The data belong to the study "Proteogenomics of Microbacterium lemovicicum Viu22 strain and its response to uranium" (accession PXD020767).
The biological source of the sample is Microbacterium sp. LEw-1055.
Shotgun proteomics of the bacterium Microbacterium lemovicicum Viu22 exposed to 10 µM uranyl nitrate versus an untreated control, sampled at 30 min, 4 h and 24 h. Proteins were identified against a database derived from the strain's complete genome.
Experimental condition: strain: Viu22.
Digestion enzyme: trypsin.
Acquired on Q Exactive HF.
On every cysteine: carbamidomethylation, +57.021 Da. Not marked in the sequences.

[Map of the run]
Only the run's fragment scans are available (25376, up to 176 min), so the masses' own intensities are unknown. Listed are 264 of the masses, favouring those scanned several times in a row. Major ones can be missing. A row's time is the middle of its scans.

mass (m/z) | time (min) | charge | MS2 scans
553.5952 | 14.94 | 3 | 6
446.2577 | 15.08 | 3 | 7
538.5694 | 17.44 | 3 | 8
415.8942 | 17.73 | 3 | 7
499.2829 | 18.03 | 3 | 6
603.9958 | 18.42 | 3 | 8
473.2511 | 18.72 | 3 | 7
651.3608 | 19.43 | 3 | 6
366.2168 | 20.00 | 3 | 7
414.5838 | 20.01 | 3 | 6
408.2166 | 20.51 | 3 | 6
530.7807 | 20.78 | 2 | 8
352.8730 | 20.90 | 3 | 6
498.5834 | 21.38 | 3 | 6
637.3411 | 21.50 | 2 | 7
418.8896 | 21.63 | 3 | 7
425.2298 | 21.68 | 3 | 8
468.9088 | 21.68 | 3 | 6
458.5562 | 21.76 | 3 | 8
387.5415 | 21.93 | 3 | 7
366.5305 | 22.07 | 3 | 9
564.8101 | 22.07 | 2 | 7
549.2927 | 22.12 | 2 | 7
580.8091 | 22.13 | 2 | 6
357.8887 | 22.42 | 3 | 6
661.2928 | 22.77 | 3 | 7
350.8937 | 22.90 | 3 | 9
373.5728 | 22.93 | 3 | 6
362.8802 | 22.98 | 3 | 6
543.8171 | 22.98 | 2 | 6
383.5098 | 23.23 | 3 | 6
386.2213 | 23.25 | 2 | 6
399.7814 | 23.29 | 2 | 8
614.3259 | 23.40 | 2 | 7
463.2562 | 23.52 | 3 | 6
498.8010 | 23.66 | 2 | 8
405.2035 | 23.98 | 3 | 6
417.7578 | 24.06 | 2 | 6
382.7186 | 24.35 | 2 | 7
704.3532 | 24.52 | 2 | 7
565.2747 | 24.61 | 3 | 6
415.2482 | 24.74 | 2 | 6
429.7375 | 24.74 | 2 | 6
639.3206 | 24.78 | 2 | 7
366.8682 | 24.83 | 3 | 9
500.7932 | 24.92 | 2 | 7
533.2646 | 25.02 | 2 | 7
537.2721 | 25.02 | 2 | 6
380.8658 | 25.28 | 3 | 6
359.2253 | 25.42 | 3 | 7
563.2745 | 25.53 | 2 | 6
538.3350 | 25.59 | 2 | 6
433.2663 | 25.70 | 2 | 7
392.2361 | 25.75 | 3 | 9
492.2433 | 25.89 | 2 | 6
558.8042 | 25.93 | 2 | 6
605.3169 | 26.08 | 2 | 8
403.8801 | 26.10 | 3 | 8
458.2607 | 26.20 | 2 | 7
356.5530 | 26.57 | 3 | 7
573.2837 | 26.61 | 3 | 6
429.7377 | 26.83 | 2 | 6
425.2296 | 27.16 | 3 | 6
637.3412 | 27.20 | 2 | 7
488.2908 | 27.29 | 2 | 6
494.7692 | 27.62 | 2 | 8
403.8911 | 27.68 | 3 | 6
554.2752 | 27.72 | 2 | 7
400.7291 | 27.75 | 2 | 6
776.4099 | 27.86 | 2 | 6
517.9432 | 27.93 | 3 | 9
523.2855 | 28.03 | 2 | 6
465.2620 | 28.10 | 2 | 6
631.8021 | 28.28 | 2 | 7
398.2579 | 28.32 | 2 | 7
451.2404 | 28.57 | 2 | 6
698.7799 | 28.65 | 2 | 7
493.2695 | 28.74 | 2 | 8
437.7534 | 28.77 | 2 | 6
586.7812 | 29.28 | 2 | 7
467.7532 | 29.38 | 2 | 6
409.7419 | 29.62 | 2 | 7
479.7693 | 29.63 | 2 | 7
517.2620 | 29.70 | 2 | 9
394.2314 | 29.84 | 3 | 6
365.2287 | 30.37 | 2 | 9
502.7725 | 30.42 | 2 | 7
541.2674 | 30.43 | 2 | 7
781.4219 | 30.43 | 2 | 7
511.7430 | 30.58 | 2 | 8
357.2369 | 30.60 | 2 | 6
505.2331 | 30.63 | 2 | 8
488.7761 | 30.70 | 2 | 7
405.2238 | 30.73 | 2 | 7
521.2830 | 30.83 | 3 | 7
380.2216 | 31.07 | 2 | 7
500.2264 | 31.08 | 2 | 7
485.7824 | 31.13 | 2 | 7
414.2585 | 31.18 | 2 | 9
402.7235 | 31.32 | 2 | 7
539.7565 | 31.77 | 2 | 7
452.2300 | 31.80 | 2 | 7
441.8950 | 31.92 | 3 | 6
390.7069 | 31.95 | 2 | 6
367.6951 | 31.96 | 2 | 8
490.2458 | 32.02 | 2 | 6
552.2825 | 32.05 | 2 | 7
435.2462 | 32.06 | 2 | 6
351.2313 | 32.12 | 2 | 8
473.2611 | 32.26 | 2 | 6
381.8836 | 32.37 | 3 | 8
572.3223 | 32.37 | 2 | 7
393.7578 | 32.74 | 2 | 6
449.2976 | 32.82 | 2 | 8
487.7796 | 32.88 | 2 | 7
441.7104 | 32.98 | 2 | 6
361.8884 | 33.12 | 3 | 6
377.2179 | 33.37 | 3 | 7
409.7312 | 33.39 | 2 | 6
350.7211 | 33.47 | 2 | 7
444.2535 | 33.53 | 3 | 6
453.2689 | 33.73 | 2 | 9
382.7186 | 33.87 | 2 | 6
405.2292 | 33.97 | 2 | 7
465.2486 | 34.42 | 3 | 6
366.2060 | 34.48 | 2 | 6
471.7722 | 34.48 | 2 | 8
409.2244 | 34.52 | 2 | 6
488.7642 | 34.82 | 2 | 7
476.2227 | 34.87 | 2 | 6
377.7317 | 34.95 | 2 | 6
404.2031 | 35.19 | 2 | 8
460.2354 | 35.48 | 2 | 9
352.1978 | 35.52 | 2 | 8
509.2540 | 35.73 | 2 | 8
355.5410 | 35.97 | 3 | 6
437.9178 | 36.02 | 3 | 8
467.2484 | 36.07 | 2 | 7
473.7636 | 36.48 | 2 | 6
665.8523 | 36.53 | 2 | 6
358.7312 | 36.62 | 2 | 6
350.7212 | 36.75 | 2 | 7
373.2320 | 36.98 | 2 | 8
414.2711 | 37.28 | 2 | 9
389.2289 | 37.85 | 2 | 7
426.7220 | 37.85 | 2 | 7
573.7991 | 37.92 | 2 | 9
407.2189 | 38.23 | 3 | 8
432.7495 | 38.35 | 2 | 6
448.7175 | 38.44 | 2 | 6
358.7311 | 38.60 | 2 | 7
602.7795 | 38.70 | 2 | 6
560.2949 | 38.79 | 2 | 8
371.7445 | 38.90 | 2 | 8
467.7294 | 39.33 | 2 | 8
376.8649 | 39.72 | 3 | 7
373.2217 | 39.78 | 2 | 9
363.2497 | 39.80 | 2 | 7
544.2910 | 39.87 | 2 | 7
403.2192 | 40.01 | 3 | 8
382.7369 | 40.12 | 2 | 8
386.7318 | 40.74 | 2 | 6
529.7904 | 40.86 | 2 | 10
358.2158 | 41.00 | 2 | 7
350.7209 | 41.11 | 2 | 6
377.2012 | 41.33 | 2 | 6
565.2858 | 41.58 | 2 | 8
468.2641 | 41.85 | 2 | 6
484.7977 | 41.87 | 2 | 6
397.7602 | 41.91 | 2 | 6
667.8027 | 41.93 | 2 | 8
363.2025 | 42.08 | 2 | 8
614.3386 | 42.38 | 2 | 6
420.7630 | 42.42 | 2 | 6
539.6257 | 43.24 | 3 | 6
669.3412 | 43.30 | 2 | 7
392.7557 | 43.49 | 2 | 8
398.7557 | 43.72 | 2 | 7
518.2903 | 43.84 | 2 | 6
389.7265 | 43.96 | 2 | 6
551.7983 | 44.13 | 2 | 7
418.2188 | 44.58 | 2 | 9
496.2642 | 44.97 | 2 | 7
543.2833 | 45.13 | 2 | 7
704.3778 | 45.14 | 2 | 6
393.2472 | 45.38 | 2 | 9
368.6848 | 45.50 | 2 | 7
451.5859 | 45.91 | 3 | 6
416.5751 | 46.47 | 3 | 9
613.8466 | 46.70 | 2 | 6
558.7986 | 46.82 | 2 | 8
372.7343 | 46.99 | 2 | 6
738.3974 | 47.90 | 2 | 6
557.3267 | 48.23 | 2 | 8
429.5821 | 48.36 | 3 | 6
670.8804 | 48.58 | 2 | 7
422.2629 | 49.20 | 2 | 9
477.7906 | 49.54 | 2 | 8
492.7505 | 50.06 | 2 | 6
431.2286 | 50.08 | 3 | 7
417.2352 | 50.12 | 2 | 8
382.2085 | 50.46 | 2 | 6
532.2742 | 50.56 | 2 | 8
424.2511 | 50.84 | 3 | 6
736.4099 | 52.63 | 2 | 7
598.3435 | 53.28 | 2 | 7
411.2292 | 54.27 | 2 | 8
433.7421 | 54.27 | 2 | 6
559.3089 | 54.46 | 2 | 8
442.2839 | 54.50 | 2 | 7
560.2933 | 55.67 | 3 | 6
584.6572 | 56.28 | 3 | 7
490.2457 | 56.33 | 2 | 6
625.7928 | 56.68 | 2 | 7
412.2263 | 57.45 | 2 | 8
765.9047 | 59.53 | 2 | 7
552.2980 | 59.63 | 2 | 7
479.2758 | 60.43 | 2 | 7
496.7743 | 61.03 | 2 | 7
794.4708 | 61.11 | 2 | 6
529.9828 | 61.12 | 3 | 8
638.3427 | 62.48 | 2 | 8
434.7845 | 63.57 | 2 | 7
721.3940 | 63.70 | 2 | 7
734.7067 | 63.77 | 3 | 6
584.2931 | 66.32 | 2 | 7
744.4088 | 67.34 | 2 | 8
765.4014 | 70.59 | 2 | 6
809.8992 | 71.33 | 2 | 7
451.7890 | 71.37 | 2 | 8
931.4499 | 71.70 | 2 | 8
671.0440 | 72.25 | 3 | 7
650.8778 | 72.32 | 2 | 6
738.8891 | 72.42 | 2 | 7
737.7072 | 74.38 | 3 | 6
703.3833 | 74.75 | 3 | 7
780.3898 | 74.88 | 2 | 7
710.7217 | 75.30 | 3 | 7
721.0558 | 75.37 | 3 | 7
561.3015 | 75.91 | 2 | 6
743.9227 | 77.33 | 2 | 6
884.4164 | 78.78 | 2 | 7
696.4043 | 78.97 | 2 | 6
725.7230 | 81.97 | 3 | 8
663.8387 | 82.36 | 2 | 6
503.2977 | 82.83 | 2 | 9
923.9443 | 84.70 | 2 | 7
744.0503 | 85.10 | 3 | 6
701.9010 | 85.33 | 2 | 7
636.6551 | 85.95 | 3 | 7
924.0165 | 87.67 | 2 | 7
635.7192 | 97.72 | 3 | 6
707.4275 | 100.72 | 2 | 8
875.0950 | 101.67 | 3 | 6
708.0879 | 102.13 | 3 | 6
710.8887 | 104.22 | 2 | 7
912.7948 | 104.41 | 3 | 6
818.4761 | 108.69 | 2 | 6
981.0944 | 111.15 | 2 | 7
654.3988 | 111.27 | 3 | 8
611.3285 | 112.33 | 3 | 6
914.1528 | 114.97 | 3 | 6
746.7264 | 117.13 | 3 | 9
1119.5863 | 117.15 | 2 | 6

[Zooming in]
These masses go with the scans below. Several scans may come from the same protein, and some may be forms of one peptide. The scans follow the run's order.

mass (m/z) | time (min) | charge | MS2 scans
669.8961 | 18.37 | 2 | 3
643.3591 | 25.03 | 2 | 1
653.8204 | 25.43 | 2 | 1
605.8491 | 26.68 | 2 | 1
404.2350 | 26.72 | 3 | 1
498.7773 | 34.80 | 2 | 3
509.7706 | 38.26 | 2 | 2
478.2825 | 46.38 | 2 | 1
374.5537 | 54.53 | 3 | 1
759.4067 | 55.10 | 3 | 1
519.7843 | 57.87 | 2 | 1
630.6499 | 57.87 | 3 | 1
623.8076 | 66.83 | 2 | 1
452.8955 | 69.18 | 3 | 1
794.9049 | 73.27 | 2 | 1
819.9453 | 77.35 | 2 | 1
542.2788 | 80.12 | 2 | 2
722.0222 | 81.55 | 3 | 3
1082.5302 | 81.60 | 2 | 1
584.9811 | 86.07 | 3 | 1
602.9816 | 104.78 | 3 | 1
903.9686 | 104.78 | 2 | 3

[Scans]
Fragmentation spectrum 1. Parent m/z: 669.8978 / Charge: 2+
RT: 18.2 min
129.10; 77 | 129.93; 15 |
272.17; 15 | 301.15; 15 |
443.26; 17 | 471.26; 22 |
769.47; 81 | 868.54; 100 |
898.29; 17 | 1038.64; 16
Explained peaks:
868.54: y8+
769.47: y7+
471.26: b5+
443.26: a5+
1038.64: y10+
272.17: y2+
301.15: b3+
Top candidate: KGDAVVGAIKQPR
Confidence in the match: high, 90%
From: a variant or close relative of Transcription termination factor Rho (rho, A0A4Y4B8I8, Microbacterium maritypicum)

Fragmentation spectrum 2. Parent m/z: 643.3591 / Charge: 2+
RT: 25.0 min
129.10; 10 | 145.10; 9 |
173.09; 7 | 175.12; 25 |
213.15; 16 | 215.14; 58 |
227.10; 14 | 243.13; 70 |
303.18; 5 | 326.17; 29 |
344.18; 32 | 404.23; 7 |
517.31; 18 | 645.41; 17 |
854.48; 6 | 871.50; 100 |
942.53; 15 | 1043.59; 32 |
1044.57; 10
Explained peaks:
871.50: y7+
243.13: b2+
215.14: a2+
1043.59: y9+
344.18: b3+
326.17: b3-H2O+
175.12: y1+
517.31: y4+
645.41: y5+
942.53: y8+
227.10: PE internal
145.10: TA-CO internal
173.09: TA internal
404.23: y3+
854.48: y7-NH3+
303.18: y2+
Top candidate: LETAPEKLTQR
Confidence in the match: very high, 99%
From: Transcription termination factor Rho (rho, A0A4Y4B8I8, Microbacterium maritypicum)

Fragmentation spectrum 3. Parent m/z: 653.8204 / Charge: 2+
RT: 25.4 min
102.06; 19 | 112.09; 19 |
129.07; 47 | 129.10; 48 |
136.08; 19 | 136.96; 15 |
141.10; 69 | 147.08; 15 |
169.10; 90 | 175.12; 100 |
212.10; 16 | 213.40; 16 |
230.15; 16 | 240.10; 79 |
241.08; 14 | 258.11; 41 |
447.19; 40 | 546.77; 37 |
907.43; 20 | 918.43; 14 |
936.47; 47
Explained peaks: -
Top candidate: unknown

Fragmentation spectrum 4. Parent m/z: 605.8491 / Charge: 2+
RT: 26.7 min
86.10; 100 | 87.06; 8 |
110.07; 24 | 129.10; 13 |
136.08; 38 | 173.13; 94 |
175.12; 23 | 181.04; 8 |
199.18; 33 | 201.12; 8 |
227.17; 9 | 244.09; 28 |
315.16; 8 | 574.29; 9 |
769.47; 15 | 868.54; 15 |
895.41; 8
Explained peaks:
86.10: imm(L/I)
244.09: b3+
175.12: y1+
769.47: y7+
868.54: y8+
Top candidate: GDAVVGAIKQPR
Confidence in the match: high, 90%
From: a variant or close relative of Transcription termination factor Rho (rho, A0A4Y4B8I8, Microbacterium maritypicum)

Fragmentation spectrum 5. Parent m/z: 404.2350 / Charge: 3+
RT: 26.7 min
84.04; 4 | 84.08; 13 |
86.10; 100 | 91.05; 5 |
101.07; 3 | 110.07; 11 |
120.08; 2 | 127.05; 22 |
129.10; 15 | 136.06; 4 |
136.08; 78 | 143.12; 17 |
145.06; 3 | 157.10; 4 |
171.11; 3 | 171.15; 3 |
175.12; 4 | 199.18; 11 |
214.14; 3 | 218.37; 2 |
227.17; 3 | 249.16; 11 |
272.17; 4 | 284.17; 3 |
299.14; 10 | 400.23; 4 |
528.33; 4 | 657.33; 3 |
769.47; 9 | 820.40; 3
Explained peaks:
86.10: imm(L/I)
84.08: imm(K-NH3)
769.47: y7+
84.04: imm(Q-NH3)
528.33: y4+
272.17: y2+
175.12: y1+
400.23: y3+
101.07: imm(Q)
145.06: a2+
Top candidate: GDAVVGAIKQPR
Confidence in the match: high, 90%
From: a variant or close relative of Transcription termination factor Rho (rho, A0A4Y4B8I8, Microbacterium maritypicum)

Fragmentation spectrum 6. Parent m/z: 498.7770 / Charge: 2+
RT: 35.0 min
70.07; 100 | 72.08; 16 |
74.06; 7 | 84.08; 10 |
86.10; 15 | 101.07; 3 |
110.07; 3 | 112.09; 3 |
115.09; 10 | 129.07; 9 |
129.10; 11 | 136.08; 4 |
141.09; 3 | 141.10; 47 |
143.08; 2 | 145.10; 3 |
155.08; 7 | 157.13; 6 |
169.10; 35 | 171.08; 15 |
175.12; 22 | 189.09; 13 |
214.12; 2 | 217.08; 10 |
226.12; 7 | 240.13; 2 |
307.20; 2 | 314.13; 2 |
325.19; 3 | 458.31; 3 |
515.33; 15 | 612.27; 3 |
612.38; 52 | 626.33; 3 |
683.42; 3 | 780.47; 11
Explained peaks:
70.07: imm(P)
612.38: y6+
141.10: PA-CO internal
169.10: PA internal
175.12: y1+
72.08: imm(V)
86.10: imm(L/I)
515.33: y5+
189.09: a2+
780.47: y8+
217.08: b2+
129.07: GA internal
226.12: APG internal
155.08: PG internal
74.06: a1+
325.19: PGAV internal
101.07: GA-CO internal
683.42: y7+
458.31: y4+
112.09: imm(R-NH3)
314.13: b3+
Top candidate: TDPAPGAVLR
Confidence in the match: very high, 99%

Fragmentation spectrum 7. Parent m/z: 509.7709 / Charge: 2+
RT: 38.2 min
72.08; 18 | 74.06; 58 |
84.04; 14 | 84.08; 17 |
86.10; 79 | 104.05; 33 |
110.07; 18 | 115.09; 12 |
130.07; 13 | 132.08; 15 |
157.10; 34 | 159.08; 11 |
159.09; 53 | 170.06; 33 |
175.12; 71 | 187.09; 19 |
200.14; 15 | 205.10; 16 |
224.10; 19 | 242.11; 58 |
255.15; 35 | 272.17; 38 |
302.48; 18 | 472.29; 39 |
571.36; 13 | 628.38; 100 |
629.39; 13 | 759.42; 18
Explained peaks:
628.38: y6+
86.10: imm(L/I)
175.12: y1+
74.06: imm(T)
242.11: b3-H2O+
472.29: y4+
157.10: GV internal
104.05: imm(M)
759.42: y7+
72.08: imm(V)
571.36: y5+
159.08: b2+
Top candidate: ASTMGVSPLR
Confidence in the match: very high, 99%

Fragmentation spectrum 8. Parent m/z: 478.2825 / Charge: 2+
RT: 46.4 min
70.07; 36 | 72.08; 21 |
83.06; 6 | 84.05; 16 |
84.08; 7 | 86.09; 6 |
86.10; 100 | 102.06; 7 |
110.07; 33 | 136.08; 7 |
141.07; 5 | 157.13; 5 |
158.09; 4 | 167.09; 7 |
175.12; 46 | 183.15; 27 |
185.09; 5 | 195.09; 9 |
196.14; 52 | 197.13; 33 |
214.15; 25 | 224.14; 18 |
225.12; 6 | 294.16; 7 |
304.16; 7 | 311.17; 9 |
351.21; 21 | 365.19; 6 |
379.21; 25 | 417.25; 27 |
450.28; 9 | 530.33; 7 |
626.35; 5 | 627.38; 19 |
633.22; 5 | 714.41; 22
Explained peaks:
86.10: imm(L/I)
175.12: y1+
70.07: imm(P)
417.25: y3+
214.15: a2+
714.41: y6+
627.38: y5+
224.14: b2-H2O+
84.05: imm(E-H2O)
311.17: b3-H2O+
102.06: imm(E)
304.16: y2+
530.33: y4+
225.12: b2-NH3+
185.09: SP internal
158.09: y1-NH3+
Top candidate: QLSPILER
Confidence in the match: very high, 99%

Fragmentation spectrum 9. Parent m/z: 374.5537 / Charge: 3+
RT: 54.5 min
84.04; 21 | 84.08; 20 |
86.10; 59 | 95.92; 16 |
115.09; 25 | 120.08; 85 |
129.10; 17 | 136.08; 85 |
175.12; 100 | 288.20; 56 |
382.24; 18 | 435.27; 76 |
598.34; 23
Explained peaks:
175.12: y1+
120.08: imm(F)
136.08: imm(Y)
435.27: y3+
86.10: imm(L/I)
288.20: y2+
598.34: y4+
84.04: imm(Q-NH3)
84.08: imm(K-NH3)
Top candidate: QKGLPYFLR
Confidence in the match: very high, 99%

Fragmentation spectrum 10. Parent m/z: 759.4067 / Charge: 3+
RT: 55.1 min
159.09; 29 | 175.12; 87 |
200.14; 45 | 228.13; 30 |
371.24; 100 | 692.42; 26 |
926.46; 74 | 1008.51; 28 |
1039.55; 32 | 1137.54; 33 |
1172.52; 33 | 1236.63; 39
Explained peaks:
371.24: y3+
175.12: y1+
926.46: b10+
1236.63: y11+
1137.54: y10+
1039.55: b11+
1008.51: y9+
692.42: y6+
Top candidate: EARPSAAATAIVENSDLAHPVR via the M+1 peak
Confidence in the match: high, 90%

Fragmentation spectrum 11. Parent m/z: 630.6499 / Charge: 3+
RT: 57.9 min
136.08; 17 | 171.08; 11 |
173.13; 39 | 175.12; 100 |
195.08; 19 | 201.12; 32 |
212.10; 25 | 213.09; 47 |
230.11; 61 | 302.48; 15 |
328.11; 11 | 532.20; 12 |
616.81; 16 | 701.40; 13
Explained peaks:
175.12: y1+
230.11: TQ internal
213.09: DP internal
173.13: a2+
201.12: b2+
212.10: TQ-H2O internal
616.81: y11++
701.40: y6+
532.20: PDFGD internal
328.11: DPD internal
Top candidate: ISTQIDPDFGDEAAVRR
Confidence in the match: high, 90%

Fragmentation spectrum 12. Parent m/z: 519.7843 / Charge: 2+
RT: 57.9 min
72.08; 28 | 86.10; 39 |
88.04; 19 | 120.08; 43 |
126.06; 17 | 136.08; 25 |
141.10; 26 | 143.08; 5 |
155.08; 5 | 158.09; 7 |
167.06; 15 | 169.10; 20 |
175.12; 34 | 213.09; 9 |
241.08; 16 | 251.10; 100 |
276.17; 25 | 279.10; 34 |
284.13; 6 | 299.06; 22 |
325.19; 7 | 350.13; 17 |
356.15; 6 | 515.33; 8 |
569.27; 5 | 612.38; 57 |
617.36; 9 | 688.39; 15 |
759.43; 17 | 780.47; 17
Relative to scan 6, the neutral mass is about 42.01 Da heavier. Recurring here: that scan's y1+, y5+, y6+ and y8+. Moved by the same mass: scan 6's b3+ to 356.15.
Explained peaks:
612.38: y6+
86.10: imm(L/I)
175.12: y1+
72.08: imm(V)
88.04: imm(D)
780.47: y8+
241.08: b2-H2O+
515.33: y5+
158.09: y1-NH3+
325.19: PGAV internal
356.15: b3+
284.13: DPA internal
Top candidate: [Acetyl]-TDPAPGAVLR
Confidence in the match: very high, 99%

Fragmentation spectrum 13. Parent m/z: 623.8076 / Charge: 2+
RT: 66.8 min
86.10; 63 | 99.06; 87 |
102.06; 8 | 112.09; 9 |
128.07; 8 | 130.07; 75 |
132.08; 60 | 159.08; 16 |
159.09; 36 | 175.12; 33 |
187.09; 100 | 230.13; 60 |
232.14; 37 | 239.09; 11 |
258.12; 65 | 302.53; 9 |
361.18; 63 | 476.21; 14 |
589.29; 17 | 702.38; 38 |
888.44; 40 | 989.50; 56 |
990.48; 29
Explained peaks:
258.12: b2+
86.10: imm(L/I)
361.18: y3+
230.13: a2+
989.50: y9+
888.44: y8+
702.38: y6+
232.14: y2+
159.09: imm(W)
175.12: y1+
589.29: y5+
159.08: TG internal
476.21: y4+
112.09: imm(R-NH3)
102.06: imm(E)
Top candidate: AWTGELLDEGR
Confidence in the match: very high, 99%

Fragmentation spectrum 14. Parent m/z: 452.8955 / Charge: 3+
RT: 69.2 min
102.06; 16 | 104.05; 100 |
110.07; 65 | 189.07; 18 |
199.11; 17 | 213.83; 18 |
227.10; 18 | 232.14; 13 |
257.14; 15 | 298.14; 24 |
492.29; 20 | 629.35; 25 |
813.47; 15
Explained peaks:
104.05: imm(M)
110.07: imm(H)
629.35: y5+
298.14: PEA internal
492.29: y4+
189.07: b2+
227.10: EP internal
199.11: EP-CO internal
102.06: imm(E)
813.47: y7+
232.14: y2+
Top candidate: MGEPEALHFLGR
Confidence in the match: high, 90%

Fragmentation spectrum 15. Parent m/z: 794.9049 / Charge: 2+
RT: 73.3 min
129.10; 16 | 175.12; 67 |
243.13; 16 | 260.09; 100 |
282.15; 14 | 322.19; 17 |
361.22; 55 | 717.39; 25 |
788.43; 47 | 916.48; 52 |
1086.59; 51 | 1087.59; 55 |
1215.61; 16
Explained peaks:
260.09: b3+
175.12: y1+
361.22: y3+
1087.59: y11+ isotope
916.48: y9+
1086.59: y11+
788.43: y8+
717.39: y7+
243.13: LE internal
Top candidate: SGDLEGIQAGLADSVR via the M+1 peak
Confidence in the match: high, 90%

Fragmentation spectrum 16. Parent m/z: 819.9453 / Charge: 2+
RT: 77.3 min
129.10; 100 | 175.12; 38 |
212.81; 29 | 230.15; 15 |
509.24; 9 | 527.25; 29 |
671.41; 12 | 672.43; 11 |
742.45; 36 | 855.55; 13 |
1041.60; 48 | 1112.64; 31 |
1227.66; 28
Explained peaks:
1041.60: y10+
175.12: y1+
742.45: y7+
1112.64: y11+
527.25: b5+
1227.66: y12+
230.15: TK internal
855.55: y8+
671.41: y6+
509.24: b5-H2O+
Top candidate: [Gln->pyro-Glu]-QATKDAGEIAGLNVLR
Confidence in the match: high, 90%

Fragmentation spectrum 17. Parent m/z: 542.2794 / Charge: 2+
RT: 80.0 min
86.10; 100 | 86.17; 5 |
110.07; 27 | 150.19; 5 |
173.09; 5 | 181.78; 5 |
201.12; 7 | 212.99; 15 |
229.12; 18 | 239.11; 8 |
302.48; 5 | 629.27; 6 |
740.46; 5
Explained peaks:
86.10: imm(L/I)
110.07: imm(H)
229.12: b2+
239.11: TH internal
201.12: a2+
629.27: y6+
173.09: y2+
Top candidate: LDLLSMTHPG
Confidence in the match: high, 90%
From: Fumarate hydratase class II (aspA, A0A147F4C5, Microbacterium testaceum)

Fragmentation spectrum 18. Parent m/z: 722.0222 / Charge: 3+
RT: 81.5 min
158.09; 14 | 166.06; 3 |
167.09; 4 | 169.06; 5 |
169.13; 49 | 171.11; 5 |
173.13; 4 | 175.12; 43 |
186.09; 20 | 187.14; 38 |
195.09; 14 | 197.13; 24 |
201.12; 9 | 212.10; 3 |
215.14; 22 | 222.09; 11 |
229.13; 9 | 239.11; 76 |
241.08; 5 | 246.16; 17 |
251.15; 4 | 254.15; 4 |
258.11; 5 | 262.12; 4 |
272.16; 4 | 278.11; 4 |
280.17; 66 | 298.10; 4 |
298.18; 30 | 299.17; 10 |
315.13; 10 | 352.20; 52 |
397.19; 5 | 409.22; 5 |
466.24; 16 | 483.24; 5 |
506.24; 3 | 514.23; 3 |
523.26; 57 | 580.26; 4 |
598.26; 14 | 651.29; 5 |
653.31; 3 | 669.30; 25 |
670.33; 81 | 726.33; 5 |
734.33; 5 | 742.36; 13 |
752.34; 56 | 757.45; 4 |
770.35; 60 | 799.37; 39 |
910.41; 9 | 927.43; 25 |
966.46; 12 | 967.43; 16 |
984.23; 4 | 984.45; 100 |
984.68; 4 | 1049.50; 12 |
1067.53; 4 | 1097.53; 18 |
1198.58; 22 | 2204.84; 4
Explained peaks:
984.45: y9+
670.33: y6+
239.11: b2+
280.17: TPV-H2O internal
770.35: b7+
523.26: y5+
752.34: b7-H2O+
352.20: b3+
169.13: PV-CO internal
175.12: y1+
799.37: y7+
187.14: TL-CO internal
298.18: TPV internal
669.30: b6+
927.43: y8+
197.13: PV internal
215.14: TL internal
1198.58: y11+
186.09: GQ internal
1097.53: y10+
246.16: y2+
967.43: y9-NH3+
466.24: y4+
598.26: b5+
158.09: y1-NH3+
742.36: a7+
1049.50: b10-H2O+
315.13: GQE internal
299.17: LGQ internal
229.13: y2-NH3+
910.41: y8-NH3+
201.12: VT internal
651.29: b6-H2O+
409.22: y3+
483.24: b4+
258.11: QE internal
171.11: LG internal
580.26: b5-H2O+
262.12: FGG internal
251.15: HL internal
272.16: TLG internal
254.15: TLG-H2O internal
278.11: GGY internal
173.13: VT-CO internal
506.24: y5-NH3+
Top candidate: THLMDATPVTLGQEFGGYAR
Confidence in the match: very high, 99%
From: Fumarate hydratase class II (aspA, A0A147F4C5, Microbacterium testaceum)

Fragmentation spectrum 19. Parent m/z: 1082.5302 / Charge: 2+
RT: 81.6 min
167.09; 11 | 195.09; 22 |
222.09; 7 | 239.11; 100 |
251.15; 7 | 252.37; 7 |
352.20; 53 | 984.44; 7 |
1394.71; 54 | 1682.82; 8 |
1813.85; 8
Same neutral mass as scan 18, in a different charge state and at about the same time. The peaks in common include scan 18's b2+, b3+ and y9+.
Explained peaks:
239.11: b2+
1394.71: y13+
352.20: b3+
984.44: y9+
251.15: HL internal
Top candidate: THLMDATPVTLGQEFGGYAR
Confidence in the match: low, 60%
Competing matches: another sequence or form [low, 40%]
From: Fumarate hydratase class II (aspA, A0A147F4C5, Microbacterium testaceum), if the peptide is right

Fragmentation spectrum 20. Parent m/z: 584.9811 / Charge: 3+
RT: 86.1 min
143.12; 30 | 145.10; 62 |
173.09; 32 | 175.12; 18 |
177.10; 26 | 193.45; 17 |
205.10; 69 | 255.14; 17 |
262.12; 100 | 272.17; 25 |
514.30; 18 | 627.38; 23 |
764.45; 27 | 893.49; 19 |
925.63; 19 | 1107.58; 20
Explained peaks:
262.12: b3+
205.10: b2+
145.10: TA-CO internal
173.09: TA internal
764.45: y6+
177.10: a2+
272.17: y2+
627.38: y5+
1107.58: y9+
893.49: y7+
175.12: y1+
514.30: y4+
255.14: y2-NH3+
Top candidate: FGGLTAVDVEHLEIPR
Confidence in the match: very high, 99%

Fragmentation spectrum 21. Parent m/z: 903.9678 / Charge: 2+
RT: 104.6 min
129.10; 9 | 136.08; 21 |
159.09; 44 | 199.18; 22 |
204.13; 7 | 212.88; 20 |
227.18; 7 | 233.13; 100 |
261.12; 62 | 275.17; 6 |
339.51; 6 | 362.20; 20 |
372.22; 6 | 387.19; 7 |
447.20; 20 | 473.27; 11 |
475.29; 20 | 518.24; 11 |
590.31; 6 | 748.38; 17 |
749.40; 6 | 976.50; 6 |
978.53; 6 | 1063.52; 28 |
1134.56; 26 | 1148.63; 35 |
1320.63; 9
Explained peaks:
233.13: PY-CO internal
261.12: PY internal
159.09: imm(W)
1063.52: y11+
1134.56: y12+
199.18: a2+
136.08: imm(Y)
447.20: PYW internal
475.29: y5+
362.20: y4+
748.38: y8+
518.24: PYWA internal
1320.63: y13+
129.10: y1-H2O+
204.13: y2+
387.19: ASDI internal
227.18: b2+
590.31: y6+
976.50: y10+
275.17: y3+
Top candidate: LLPYWASDISADLSAGK
Confidence in the match: very high, 99%

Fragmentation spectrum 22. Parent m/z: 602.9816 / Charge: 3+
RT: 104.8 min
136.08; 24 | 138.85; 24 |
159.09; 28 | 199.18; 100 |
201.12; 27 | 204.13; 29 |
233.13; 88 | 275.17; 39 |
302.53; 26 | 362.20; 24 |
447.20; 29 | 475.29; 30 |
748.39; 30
The same neutral mass as scan 21, at another charge and at about the same time. Recurring here: that scan's y2+, y3+, y4+, y5+ and y8+.
Explained peaks:
199.18: a2+
275.17: y3+
748.39: y8+
475.29: y5+
447.20: PYW internal
204.13: y2+
159.09: imm(W)
201.12: IS internal
362.20: y4+
136.08: imm(Y)
Top candidate: LLPYWASDISADLSAGK
Confidence in the match: high, 90%

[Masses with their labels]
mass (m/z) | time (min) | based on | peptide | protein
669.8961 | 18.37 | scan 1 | KGDAVVGAIKQPR | a variant or close relative of rho
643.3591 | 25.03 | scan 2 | LETAPEKLTQR | rho
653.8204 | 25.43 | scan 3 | not assigned | -
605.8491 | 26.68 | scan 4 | GDAVVGAIKQPR | a variant or close relative of rho
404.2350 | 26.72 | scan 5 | GDAVVGAIKQPR | a variant or close relative of rho
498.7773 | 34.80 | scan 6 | TDPAPGAVLR | -
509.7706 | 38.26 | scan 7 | ASTMGVSPLR | -
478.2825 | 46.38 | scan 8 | QLSPILER | -
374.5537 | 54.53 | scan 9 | QKGLPYFLR | -
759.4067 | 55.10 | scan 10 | EARPSAAATAIVENSDLAHPVR via the M+1 peak | -
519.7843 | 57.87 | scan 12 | [Acetyl]-TDPAPGAVLR | -
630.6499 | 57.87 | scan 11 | ISTQIDPDFGDEAAVRR | -
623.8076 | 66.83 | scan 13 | AWTGELLDEGR | -
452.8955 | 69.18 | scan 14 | MGEPEALHFLGR | -
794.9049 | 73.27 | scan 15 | SGDLEGIQAGLADSVR via the M+1 peak | -
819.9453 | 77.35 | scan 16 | [Gln->pyro-Glu]-QATKDAGEIAGLNVLR | -
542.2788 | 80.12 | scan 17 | LDLLSMTHPG | aspA
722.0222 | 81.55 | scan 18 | THLMDATPVTLGQEFGGYAR | aspA
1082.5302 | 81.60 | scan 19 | THLMDATPVTLGQEFGGYAR (uncertain) | aspA, if the peptide is right
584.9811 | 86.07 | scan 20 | FGGLTAVDVEHLEIPR | -
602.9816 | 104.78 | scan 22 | LLPYWASDISADLSAGK | -
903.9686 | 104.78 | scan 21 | LLPYWASDISADLSAGK | -

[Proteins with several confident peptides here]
- Scans 1, 2, 4 and 5: 3 peptides of Transcription termination factor Rho (rho, A0A4Y4B8I8, Microbacterium maritypicum) or of its close relatives.
- Scans 17 and 18: 2 peptides of Fumarate hydratase class II (aspA, A0A147F4C5, Microbacterium testaceum). These scans cover residues 183-202 and 455-464 of its 464 residues. Scan 19 may belong here too.